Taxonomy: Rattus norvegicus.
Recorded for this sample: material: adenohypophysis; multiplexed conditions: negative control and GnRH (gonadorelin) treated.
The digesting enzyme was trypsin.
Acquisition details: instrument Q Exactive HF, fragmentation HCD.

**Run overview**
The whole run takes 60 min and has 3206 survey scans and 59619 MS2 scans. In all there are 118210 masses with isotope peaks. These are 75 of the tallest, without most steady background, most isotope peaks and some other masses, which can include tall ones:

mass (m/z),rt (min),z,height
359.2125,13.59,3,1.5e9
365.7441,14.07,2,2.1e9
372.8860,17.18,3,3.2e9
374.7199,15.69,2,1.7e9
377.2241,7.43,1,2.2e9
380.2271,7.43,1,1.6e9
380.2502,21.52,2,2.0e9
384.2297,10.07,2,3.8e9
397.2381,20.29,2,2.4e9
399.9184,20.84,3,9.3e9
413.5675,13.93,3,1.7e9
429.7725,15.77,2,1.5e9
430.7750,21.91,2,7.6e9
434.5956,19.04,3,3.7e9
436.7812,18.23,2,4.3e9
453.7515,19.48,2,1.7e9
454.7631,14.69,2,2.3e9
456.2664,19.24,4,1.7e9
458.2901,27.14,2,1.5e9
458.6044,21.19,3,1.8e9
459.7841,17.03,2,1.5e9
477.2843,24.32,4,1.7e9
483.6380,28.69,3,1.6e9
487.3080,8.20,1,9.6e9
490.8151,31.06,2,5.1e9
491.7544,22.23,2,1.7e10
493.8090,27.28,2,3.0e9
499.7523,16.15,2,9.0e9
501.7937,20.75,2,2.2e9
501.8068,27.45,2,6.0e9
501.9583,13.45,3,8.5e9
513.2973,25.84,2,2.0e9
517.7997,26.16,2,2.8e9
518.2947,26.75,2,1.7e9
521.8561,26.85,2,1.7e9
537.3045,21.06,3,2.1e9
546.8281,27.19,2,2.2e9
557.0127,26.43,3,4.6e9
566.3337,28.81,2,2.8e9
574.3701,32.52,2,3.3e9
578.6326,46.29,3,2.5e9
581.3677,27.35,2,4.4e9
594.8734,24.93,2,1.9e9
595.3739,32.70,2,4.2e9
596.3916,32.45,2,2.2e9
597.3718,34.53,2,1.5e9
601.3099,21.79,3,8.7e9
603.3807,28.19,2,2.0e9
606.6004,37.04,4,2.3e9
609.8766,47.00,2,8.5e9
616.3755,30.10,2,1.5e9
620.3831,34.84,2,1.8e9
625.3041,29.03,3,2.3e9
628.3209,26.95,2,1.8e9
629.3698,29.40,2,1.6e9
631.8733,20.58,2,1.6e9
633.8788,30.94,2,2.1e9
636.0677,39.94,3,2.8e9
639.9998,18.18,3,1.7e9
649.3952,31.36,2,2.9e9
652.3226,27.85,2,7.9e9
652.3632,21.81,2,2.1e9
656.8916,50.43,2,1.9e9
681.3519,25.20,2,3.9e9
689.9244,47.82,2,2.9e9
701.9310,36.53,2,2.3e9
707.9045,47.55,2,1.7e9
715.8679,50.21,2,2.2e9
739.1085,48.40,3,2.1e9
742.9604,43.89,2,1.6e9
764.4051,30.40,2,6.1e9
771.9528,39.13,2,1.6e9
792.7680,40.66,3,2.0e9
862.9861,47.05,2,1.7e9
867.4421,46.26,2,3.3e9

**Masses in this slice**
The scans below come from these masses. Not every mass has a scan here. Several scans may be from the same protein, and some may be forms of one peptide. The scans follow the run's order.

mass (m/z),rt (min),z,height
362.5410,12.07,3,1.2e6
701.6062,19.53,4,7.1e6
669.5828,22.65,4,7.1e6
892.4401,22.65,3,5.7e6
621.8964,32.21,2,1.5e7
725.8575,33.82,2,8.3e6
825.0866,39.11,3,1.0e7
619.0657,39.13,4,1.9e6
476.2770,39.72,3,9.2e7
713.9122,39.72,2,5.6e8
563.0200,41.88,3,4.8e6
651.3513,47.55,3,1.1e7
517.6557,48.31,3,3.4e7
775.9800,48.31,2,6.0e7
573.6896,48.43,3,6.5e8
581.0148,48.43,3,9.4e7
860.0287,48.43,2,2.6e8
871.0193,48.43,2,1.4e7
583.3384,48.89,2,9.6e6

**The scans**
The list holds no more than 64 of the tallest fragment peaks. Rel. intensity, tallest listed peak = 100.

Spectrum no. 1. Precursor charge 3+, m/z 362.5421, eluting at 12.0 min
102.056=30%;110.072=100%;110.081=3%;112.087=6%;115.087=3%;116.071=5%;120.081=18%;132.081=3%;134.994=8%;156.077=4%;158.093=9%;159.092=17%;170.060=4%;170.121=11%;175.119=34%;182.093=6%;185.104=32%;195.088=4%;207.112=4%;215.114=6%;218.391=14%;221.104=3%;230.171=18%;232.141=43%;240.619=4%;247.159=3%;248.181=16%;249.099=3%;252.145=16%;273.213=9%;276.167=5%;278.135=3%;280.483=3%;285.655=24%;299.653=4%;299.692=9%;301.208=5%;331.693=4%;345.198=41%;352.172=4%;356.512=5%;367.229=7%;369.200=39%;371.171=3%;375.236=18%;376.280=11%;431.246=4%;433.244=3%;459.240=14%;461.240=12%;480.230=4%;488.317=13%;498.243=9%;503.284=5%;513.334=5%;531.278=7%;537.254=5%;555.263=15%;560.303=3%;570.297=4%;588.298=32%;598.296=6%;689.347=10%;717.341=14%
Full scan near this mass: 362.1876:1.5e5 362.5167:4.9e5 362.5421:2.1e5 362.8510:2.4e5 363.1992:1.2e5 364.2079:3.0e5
Identified fragments:
110.072  imm. H
112.087  imm. R-NH3
158.093  y1-NH3
175.119  y1
230.171  cleaved tag
273.213  a1
276.167  y2
299.653  b3++
301.208  b1
375.236  y3
433.244  a2
461.240  b2
488.317  y4
598.296  b3
First choice: [TMT6plex]-AC[Carbamidomethyl]HLVTR
Estimated probability: 75%
From: Nucleolus and neural progenitor protein (Nepro, A0ABZ3NNB6), if the peptide is right
Likely interfering peptide: [TMT6plex]-DWGEHGR, 3+, precursor 362.52. Ions: y2 232.141, y3 369.200, y4 498.243, b2 531.278, y5 555.263, b3 588.298, b4 717.341

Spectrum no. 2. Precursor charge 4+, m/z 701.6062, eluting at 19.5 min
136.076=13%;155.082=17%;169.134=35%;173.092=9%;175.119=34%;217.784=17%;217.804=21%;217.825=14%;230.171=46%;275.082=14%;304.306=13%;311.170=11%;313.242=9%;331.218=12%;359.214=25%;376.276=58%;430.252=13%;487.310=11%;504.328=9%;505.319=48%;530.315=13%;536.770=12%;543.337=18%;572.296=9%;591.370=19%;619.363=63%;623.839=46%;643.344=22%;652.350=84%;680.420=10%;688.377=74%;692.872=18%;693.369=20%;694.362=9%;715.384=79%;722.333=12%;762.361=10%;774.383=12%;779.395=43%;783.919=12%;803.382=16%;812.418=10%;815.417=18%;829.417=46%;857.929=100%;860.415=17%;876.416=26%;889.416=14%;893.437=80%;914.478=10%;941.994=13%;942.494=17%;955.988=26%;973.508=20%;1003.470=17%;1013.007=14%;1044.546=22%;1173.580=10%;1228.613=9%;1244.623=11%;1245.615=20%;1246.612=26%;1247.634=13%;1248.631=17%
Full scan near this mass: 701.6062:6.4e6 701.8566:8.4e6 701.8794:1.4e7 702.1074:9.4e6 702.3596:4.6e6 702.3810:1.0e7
Identified fragments:
155.082  int GP
230.171  cleaved tag
275.082  int NC[Carbamidomethyl]
311.170  int PVN
376.276  y1
487.310  y2-H2O
505.319  y2
530.315  b3
536.770  y7-NH3++
619.363  y3
623.839  b7++
643.344  b8-H2O++
652.350  b8++
762.361  y4-NH3
774.383  b5
779.395  y4
829.417  b11++
857.929  b12++
876.416  y5-NH3
889.416  b6
893.437  y5
955.988  b14++
1013.007  b15++
First choice: [TMT6plex]-KGDEDDK[TMT6plex]GPPC[Carbamidomethyl]GPVNC[Carbamidomethyl]NEK[TMT6plex]
Estimated probability: 90%
Other candidates: K[TMT6plex]GDEDDK[TMT6plex]GPPC[Carbamidomethyl]GPVNC[Carbamidomethyl]NEK[TMT6plex], probability 10%
From: Proteasome activator complex subunit 1 (Psme1, Q63797)

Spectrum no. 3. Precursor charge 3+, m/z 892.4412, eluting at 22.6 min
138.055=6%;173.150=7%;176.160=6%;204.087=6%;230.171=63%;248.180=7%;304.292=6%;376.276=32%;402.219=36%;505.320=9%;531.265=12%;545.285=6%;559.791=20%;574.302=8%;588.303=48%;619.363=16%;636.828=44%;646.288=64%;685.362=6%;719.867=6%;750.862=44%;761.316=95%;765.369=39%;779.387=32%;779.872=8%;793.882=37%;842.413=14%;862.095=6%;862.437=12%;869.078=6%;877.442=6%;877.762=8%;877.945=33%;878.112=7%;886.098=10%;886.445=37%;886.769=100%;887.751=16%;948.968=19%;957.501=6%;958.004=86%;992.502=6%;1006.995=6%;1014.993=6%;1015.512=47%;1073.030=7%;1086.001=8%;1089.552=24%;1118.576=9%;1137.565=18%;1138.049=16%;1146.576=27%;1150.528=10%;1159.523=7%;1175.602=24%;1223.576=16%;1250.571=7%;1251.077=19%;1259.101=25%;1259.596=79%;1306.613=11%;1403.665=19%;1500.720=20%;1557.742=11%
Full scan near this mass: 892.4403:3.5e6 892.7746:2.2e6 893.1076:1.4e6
Relative to scan 2, the neutral mass is about 128.09 Da lighter. Recurring here: scan 2's y1, y2, y3 and y4. Moved by the same mass, divided by the ion's charge: scan 2's b3 to 402.219 (b2 here), b5 to 646.288 (b4 here), b6 to 761.316 (b5 here), b7++ to 559.791 (b6++ here), b8++ to 588.303 (b7++ here).
Identified fragments:
230.171  cleaved tag
376.276  y1
402.219  b2
505.320  y2
531.265  b3
545.285  y7++
559.791  b6++
588.303  b7++
619.363  y3
636.828  b8++
646.288  b4
685.362  b9++
750.862  y11++
761.316  b5
765.369  b10++
779.387  y4
793.882  b11++
842.413  b12++
886.445  prec-H2O+++
886.769  prec-NH3+++
948.968  b14++
958.004  y13++
992.502  y6
1006.995  y14-NH3++
1015.512  y14++
1073.030  y15++
1086.001  b16++
1089.552  y7
1118.576  b6
1137.565  y16++
1146.576  y8
1150.528  b17++
1175.602  b7
1306.613  y9
1403.665  y10
1500.720  y11
1557.742  y12
First choice: [TMT6plex]-GDEDDK[TMT6plex]GPPC[Carbamidomethyl]GPVNC[Carbamidomethyl]NEK[TMT6plex]
Estimated probability: 99%
From: Proteasome activator complex subunit 1 (Psme1, Q63797)

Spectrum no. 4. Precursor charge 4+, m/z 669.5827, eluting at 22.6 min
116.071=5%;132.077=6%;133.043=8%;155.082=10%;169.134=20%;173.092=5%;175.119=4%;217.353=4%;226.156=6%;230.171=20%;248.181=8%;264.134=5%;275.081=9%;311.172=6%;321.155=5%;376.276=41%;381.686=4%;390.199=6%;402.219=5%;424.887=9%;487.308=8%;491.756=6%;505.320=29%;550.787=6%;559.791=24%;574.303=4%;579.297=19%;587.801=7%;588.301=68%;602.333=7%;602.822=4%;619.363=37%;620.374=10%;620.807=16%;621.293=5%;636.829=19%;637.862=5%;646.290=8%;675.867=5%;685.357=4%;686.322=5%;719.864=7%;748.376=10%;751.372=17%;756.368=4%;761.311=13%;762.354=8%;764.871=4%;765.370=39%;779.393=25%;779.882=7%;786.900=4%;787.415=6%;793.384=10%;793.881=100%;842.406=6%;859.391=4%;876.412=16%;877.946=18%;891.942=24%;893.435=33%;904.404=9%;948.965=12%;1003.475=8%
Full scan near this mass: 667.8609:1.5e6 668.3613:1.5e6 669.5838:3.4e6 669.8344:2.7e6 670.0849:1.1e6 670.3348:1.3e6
The same neutral mass as scan 3, in a different charge state and at about the same time. Shared peaks include scan 3's b10++, b11++, b12++, b14++, y1, y2, y3 and y4.
Identified fragments:
133.043  imm. C(cam)
155.082  int GP
230.171  cleaved tag
275.081  int NC[Carbamidomethyl]
311.172  int PVN
376.276  y1
381.686  y4-NH3++
390.199  y4++
402.219  b2
487.308  y2-H2O
505.320  y2
550.787  b6-H2O++
559.791  b6++
579.297  b7-H2O++
588.301  b7++
602.333  y3-NH3
619.363  y3
636.829  b8++
646.290  b4
685.357  b9++
756.368  b10-H2O++
761.311  b5
765.370  b10++
779.393  y4
793.881  b11++
842.406  b12++
876.412  y5-NH3
891.942  b13++
893.435  y5
948.965  b14++
First choice: [TMT6plex]-GDEDDK[TMT6plex]GPPC[Carbamidomethyl]GPVNC[Carbamidomethyl]NEK[TMT6plex]
Estimated probability: 99%
From: Proteasome activator complex subunit 1 (Psme1, Q63797)

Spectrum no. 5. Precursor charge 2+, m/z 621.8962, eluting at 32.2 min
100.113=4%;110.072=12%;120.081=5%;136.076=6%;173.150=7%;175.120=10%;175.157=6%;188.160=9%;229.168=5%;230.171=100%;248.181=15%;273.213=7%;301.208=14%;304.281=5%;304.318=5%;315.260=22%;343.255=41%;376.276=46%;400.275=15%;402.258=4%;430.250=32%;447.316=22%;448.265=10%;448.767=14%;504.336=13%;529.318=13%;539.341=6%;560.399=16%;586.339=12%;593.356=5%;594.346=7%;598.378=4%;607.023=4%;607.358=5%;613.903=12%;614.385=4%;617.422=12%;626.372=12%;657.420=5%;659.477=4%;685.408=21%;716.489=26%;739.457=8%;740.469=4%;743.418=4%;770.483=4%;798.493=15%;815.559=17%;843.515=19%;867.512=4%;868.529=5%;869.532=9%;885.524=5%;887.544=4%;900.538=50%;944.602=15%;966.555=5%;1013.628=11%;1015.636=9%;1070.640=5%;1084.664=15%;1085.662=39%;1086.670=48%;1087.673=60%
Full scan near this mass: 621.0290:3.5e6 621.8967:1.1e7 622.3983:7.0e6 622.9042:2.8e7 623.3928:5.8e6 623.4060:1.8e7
Identified fragments:
230.171  cleaved tag
315.260  a1
343.255  b1
376.276  y1
400.275  b2
504.336  y2
598.378  a4
617.422  y3
626.372  b4
739.457  b5
843.515  y5
867.512  b6
900.538  y6
First choice: [TMT6plex]-IGPEIQK[TMT6plex]
Estimated probability: 95%
From: WW domain-binding protein 4 (Wbp4, Q5HZF2)

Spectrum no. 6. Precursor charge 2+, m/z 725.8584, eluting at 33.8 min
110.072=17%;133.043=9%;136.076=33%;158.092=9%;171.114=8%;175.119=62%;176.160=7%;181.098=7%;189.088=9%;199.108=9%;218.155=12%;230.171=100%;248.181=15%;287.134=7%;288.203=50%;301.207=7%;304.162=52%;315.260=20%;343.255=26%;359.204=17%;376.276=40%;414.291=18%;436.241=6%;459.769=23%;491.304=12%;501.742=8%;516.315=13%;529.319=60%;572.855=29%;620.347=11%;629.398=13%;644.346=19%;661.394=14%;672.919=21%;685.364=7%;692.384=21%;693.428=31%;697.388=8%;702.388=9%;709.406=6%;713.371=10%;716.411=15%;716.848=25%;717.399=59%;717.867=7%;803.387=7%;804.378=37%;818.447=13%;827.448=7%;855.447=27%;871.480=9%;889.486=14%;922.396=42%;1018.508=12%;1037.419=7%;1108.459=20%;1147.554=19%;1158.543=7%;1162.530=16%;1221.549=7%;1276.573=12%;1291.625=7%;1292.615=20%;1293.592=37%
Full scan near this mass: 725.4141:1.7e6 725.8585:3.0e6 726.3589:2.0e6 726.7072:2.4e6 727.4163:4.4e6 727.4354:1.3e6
Identified fragments:
136.076  imm. Y
158.092  y1-NH3
175.119  y1
230.171  cleaved tag
287.134  y2-NH3
304.162  y2
315.260  a1
343.255  b1
414.291  b2
529.319  b3
692.384  b4
716.848  prec-H2O++
827.448  a5
855.447  b5
922.396  y6
1018.508  b6
1037.419  y7
1108.459  y8
1147.554  b7
First choice: [TMT6plex]-IADYYYEER
Estimated probability: 99%
From: Nucleoporin NUP188 (Nup188, F1LRC6)

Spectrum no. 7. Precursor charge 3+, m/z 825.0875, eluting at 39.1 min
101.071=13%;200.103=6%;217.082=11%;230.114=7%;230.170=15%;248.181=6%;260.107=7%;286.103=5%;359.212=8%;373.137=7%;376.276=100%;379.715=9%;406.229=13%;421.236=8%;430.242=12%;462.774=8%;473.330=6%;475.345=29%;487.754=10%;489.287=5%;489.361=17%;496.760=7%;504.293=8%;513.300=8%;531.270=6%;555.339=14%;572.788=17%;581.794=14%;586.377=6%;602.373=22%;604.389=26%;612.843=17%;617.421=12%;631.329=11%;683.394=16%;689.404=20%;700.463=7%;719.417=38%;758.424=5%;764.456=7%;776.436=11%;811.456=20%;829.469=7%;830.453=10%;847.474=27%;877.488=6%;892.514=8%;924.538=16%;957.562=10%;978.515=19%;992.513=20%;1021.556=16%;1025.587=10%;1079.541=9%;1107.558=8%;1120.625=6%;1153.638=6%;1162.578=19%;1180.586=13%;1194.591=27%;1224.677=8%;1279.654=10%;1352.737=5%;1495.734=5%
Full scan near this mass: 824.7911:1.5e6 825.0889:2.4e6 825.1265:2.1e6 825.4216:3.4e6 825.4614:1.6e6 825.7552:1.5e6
Identified fragments:
101.071  imm. Q
217.082  int TD
230.170  cleaved tag
260.107  int MQ
373.137  int QDE
376.276  y1
475.345  y2
489.287  b3
586.377  y3-H2O
602.373  b4
604.389  y3
689.404  b5
719.417  y4
758.424  b6-H2O
776.436  b6
829.469  y5-H2O
830.453  y5-NH3
847.474  y5
877.488  b7
978.515  y6
992.513  b8
1079.541  b9
1107.558  y7
1162.578  b10-H2O
1180.586  b10
1194.591  y8
1279.654  b11
1495.734  b13
First choice: [TMT6plex]-SATLSSTDSTVSEMQDEVK[TMT6plex]
Estimated probability: 99%
From: A-kinase anchor protein 12 (Akap12, Q5QD51)
Likely interfering peptide: [TMT6plex]-EPVQQLTQAQVEQM[Oxidation]QLK[TMT6plex], 3+, precursor 824.79. Ions: y2 489.361, b3 555.339, y3 617.421, b4 683.394, y4 764.456, b5 811.456, y5 892.514, b6 924.538, y6 1021.556, b7 1025.587, y7 1120.625, b8 1153.638, b9 1224.677, b10 1352.737

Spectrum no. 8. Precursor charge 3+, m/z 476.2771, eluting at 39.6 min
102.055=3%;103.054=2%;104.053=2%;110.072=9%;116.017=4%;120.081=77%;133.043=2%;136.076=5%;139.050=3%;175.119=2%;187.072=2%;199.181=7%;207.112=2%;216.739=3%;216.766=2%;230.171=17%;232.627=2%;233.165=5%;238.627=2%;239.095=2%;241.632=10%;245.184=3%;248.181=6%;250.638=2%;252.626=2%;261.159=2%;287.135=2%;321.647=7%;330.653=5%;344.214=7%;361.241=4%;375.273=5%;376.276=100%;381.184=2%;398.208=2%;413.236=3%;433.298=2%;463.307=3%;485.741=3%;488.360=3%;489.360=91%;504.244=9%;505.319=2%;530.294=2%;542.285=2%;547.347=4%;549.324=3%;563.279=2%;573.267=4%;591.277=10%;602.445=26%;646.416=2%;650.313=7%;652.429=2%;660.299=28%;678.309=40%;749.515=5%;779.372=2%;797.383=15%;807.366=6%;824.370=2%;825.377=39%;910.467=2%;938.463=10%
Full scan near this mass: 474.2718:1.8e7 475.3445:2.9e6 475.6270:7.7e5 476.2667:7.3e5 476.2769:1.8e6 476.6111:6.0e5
Identified fragments:
120.081  imm. F
133.043  imm. C(cam)
230.171  cleaved tag
233.165  int FL-CO
245.184  y2++
261.159  int FL
344.214  b1
376.276  y1
489.360  y2
504.244  b2
563.279  a3
573.267  b3-H2O
591.277  b3
602.445  y3
650.313  a4
660.299  b4-H2O
678.309  b4
749.515  y4
797.383  a5
807.366  b5-H2O
825.377  b5
910.467  a6
938.463  b6
First choice: [TMT6plex]-NC[Carbamidomethyl]SSFLIK[TMT6plex]
Estimated probability: 99%
From: Large ribosomal subunit protein eL28 (Rpl28, P17702)

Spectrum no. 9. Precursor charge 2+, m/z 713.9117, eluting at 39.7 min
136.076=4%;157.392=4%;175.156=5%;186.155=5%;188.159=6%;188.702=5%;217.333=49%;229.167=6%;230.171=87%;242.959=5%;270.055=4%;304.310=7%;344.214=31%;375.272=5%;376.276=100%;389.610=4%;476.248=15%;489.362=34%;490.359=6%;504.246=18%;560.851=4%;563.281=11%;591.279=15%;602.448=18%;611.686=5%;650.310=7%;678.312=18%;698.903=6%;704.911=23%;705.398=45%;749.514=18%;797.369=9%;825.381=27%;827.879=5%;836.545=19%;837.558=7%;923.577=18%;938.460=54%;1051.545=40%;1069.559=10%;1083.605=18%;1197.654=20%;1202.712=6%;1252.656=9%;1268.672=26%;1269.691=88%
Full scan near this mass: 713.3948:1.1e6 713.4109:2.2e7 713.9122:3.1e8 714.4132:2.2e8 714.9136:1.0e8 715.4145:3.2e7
Same neutral mass as scan 8, at another charge and at about the same time. The peaks in common include that scan's b3, b4, b5, b6, y1, y2, y3 and y4.
Identified fragments:
230.171  cleaved tag
344.214  b1
376.276  y1
476.248  a2
489.362  y2
504.246  b2
563.281  a3
591.279  b3
602.448  y3
650.310  a4
678.312  b4
704.911  prec-H2O++
705.398  prec-NH3++
749.514  y4
825.381  b5
836.545  y5
923.577  y6
938.460  b6
1051.545  b7
1083.605  y7
First choice: [TMT6plex]-NC[Carbamidomethyl]SSFLIK[TMT6plex]
Estimated probability: 99%
From: Large ribosomal subunit protein eL28 (Rpl28, P17702)

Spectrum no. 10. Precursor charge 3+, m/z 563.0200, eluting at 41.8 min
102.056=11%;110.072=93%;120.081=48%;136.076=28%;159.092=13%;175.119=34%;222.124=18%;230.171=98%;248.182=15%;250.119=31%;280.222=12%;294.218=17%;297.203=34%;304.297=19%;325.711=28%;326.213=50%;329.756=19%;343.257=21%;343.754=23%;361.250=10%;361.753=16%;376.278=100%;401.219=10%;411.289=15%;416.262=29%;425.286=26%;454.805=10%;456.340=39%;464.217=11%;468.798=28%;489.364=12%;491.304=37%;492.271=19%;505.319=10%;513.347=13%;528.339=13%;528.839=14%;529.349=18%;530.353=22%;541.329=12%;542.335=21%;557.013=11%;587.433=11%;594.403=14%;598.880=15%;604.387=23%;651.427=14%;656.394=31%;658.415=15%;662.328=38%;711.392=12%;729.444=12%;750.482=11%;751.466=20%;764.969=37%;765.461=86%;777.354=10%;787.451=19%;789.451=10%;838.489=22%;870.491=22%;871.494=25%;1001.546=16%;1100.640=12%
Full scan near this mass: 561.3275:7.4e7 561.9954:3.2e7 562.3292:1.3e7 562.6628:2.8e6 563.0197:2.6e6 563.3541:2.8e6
Identified fragments:
120.081  imm. F
136.076  imm. Y
230.171  cleaved tag
294.218  b1++
343.754  b2++
376.278  y1
425.286  b3++
468.798  b4++
491.304  y2
492.271  y6-H2O++
542.335  b5++
557.013  prec-H2O+++
587.433  b1
598.880  b6++
604.387  y3
656.394  b7++
751.466  y4
838.489  y5
1001.546  y6
1100.640  y7
First choice: [TMT6plex]-K[TMT6plex]VYSFLDK[TMT6plex]
Estimated probability: 99%
From: Nucleoporin NUP188 (Nup188, F1LRC6)

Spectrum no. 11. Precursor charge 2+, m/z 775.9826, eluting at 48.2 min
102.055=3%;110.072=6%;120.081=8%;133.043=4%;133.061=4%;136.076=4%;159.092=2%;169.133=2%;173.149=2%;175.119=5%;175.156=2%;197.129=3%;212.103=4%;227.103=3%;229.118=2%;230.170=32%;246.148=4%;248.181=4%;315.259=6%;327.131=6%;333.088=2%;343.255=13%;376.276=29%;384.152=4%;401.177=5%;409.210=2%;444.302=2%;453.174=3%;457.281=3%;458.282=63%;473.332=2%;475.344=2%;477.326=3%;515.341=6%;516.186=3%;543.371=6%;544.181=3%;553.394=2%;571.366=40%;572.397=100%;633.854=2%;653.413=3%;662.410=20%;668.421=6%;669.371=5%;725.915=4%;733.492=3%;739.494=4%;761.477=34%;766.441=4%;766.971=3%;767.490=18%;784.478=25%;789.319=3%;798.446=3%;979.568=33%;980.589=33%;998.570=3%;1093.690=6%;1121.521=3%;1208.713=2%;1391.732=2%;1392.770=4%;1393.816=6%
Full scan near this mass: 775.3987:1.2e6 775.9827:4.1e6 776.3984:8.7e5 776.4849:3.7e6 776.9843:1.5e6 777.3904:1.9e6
Identified fragments:
169.133  int PV-CO
197.129  int PV
229.118  int DI
230.170  cleaved tag
315.259  a1
343.255  b1
376.276  y1
409.210  int PVPD
458.282  b2
475.344  y2
543.371  a3
571.366  b3
572.397  y3
668.421  b4
739.494  a5
766.971  prec-H2O++
767.490  b5
784.478  y5
979.568  b7
1093.690  y8
1208.713  y9
First choice: [TMT6plex]-LDIPVPDPVK[TMT6plex]
Estimated probability: 99%
From: Proteasome activator complex subunit 1 (Psme1, Q63797)

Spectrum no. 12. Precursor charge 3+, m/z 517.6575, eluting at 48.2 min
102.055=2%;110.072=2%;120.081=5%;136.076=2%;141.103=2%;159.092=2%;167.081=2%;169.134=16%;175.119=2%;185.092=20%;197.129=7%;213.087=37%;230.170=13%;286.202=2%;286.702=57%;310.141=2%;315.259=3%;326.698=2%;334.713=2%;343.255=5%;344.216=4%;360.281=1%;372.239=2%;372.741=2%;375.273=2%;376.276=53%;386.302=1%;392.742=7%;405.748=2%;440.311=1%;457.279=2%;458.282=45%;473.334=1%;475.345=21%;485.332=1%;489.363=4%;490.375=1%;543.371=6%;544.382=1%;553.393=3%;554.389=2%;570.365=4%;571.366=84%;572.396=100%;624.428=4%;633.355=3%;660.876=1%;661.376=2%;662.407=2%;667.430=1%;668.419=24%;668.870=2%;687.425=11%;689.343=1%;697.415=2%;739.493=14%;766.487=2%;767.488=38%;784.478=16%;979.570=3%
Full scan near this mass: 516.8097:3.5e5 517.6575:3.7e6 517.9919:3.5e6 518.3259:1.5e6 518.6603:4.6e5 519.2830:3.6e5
Same neutral mass as scan 11, at another charge and at about the same time. Shared peaks include that scan's b3, b4, b5, b7, y1, y2, y3 and y5.
Identified fragments:
169.134  int PV-CO
185.092  int PD-CO
197.129  int PV
213.087  int PD
230.170  cleaved tag
286.702  y3++
310.141  int PDP
315.259  a1
343.255  b1
344.216  y4++
376.276  y1
392.742  y5++
458.282  b2
475.345  y2
543.371  a3
554.389  y3-H2O
571.366  b3
572.396  y3
668.419  b4
687.425  y4
739.493  a5
767.488  b5
784.478  y5
979.570  b7
First choice: [TMT6plex]-LDIPVPDPVK[TMT6plex]
Estimated probability: 99%
From: Proteasome activator complex subunit 1 (Psme1, Q63797)

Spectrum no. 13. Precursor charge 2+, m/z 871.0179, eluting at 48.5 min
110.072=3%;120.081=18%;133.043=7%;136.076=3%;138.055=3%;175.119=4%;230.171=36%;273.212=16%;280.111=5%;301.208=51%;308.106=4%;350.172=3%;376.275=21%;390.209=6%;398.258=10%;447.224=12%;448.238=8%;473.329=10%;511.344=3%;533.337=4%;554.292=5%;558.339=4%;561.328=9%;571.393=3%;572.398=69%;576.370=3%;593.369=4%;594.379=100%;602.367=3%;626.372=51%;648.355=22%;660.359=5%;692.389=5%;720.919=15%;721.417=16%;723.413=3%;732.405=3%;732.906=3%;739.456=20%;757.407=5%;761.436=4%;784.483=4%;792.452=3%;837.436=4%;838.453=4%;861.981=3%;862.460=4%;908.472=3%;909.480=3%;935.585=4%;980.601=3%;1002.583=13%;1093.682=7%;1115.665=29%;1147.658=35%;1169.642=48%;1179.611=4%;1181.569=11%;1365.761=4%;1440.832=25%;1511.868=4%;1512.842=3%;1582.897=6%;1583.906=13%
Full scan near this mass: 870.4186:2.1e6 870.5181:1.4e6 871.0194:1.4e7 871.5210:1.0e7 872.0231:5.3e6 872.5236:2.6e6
Compared with scan 12, this peptide measures about 190.07 Da heavier. The peaks in common include that scan's y1 and y3. Moved by the same mass: scan 12's b7 to 1169.642 (b9 here).
Identified fragments:
230.171  cleaved tag
273.212  a1
301.208  b1
376.275  y1
398.258  b2
511.344  b3
558.339  y8++
572.398  y3
626.372  b4
720.919  y11++
721.417  y11++ isotope
739.456  b5
935.585  b7
1002.583  y7
1115.665  y8
1169.642  b9
1365.761  b11
1440.832  y11
First choice: [TMT6plex]-APLDIPVPDPVK[TMT6plex] plus a sodium ion in place of a proton (+21.982 Da), site not determined
Estimated probability: 90%
From: Proteasome activator complex subunit 1 (Psme1, Q63797)

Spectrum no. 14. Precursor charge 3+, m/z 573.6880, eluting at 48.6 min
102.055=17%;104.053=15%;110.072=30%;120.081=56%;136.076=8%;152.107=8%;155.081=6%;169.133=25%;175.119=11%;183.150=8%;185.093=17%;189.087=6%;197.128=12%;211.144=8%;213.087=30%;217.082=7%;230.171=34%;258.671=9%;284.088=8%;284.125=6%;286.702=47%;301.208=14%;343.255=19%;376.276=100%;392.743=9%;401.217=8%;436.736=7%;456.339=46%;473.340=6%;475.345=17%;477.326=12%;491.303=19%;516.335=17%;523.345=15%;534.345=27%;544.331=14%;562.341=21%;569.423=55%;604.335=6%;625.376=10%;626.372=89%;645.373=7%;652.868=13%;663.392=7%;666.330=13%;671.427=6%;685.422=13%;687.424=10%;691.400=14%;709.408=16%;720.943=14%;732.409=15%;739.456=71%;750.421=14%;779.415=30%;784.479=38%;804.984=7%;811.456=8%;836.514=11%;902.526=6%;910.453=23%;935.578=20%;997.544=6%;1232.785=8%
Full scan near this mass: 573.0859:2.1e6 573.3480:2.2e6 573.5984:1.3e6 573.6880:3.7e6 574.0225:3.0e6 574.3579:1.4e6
Compared with scan 13, this peptide measures about 21.98 Da lighter. Shared peaks include that scan's b1, b4, b5, b7 and y1.
Identified fragments:
230.171  cleaved tag
286.702  y3++
301.208  b1
376.276  y1
392.743  y5++
475.345  y2
626.372  b4
687.424  y4
739.456  b5
784.479  y5
836.514  b6
935.578  b7
First choice: [TMT6plex]-APLDIPVPDPVK[TMT6plex]
Estimated probability: 99%
From: Proteasome activator complex subunit 1 (Psme1, Q63797)

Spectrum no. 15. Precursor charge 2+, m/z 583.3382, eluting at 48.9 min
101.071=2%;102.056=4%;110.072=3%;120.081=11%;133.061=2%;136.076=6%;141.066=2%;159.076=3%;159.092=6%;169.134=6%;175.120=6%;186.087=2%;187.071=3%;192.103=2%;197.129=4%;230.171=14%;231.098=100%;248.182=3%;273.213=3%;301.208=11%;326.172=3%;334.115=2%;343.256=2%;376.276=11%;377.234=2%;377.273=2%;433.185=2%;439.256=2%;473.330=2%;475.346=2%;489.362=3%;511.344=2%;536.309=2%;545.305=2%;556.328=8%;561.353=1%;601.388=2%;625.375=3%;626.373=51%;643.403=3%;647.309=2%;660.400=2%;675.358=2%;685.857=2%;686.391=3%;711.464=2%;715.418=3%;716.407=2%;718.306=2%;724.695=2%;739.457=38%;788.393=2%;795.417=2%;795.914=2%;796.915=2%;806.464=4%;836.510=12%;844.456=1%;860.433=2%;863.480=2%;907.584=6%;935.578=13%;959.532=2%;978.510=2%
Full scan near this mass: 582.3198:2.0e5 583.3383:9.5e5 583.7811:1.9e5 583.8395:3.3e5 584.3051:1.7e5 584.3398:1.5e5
Against scan 14, the neutral mass is about 553.38 Da lighter. Recurring here: that scan's b1, b4, b5, b6 and b7. Shifted by that mass: scan 14's y5 to 231.098 (y2 here).
Identified fragments:
169.134  int PV-CO
197.129  int PV
230.171  cleaved tag
231.098  y2
273.213  a1
301.208  b1
326.172  int PLD
439.256  int PLDI
511.344  b3
536.309  int PLDIP
626.373  b4
711.464  a5
739.457  b5
836.510  b6
907.584  a7
935.578  b7
First choice: [TMT6plex]-APLDIPVPD
Estimated probability: 98%
From: Proteasome activator complex subunit 1 (Psme1, Q63797)

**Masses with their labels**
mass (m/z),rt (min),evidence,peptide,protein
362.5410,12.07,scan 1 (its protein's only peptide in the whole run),[TMT6plex]-AC[Carbamidomethyl]HLVTR (uncertain),"Nepro, if the peptide is right (rests on one peptide)"
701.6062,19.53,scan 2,[TMT6plex]-KGDEDDK[TMT6plex]GPPC[Carbamidomethyl]GPVNC[Carbamidomethyl]NEK[TMT6plex] (site uncertain),Psme1
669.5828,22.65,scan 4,[TMT6plex]-GDEDDK[TMT6plex]GPPC[Carbamidomethyl]GPVNC[Carbamidomethyl]NEK[TMT6plex],Psme1
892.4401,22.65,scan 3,[TMT6plex]-GDEDDK[TMT6plex]GPPC[Carbamidomethyl]GPVNC[Carbamidomethyl]NEK[TMT6plex],Psme1
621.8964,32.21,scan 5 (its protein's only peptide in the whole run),[TMT6plex]-IGPEIQK[TMT6plex],Wbp4 (rests on one peptide)
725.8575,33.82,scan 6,[TMT6plex]-IADYYYEER,Nup188
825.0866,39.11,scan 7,[TMT6plex]-SATLSSTDSTVSEMQDEVK[TMT6plex],Akap12
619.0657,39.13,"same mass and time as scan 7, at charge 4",[TMT6plex]-SATLSSTDSTVSEMQDEVK[TMT6plex],Akap12
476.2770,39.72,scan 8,[TMT6plex]-NC[Carbamidomethyl]SSFLIK[TMT6plex],Rpl28
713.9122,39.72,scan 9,[TMT6plex]-NC[Carbamidomethyl]SSFLIK[TMT6plex],Rpl28
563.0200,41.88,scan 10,[TMT6plex]-K[TMT6plex]VYSFLDK[TMT6plex],Nup188
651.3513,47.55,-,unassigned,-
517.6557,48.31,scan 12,[TMT6plex]-LDIPVPDPVK[TMT6plex],Psme1
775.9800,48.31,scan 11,[TMT6plex]-LDIPVPDPVK[TMT6plex],Psme1
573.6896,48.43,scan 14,[TMT6plex]-APLDIPVPDPVK[TMT6plex],Psme1
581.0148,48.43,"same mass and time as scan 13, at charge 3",[TMT6plex]-APLDIPVPDPVK[TMT6plex] + a sodium ion in place of a proton (+21.982 Da) (site open),Psme1
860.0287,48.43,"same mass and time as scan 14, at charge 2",[TMT6plex]-APLDIPVPDPVK[TMT6plex],Psme1
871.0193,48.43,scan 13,[TMT6plex]-APLDIPVPDPVK[TMT6plex] + a sodium ion in place of a proton (+21.982 Da) (site open),Psme1
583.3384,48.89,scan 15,[TMT6plex]-APLDIPVPD,Psme1

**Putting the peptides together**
- Scans 2, 3, 4, 11, 12, 13, 14 and 15: 5 peptides of Proteasome activator complex subunit 1 (Psme1, Q63797). These scans cover residues 59-70 and 91-109 of its 249 residues.
- Scans 6 and 10: 2 peptides of Nucleoporin NUP188 (Nup188, F1LRC6). These scans cover residues 125-133 and 463-470 of its 1754 residues.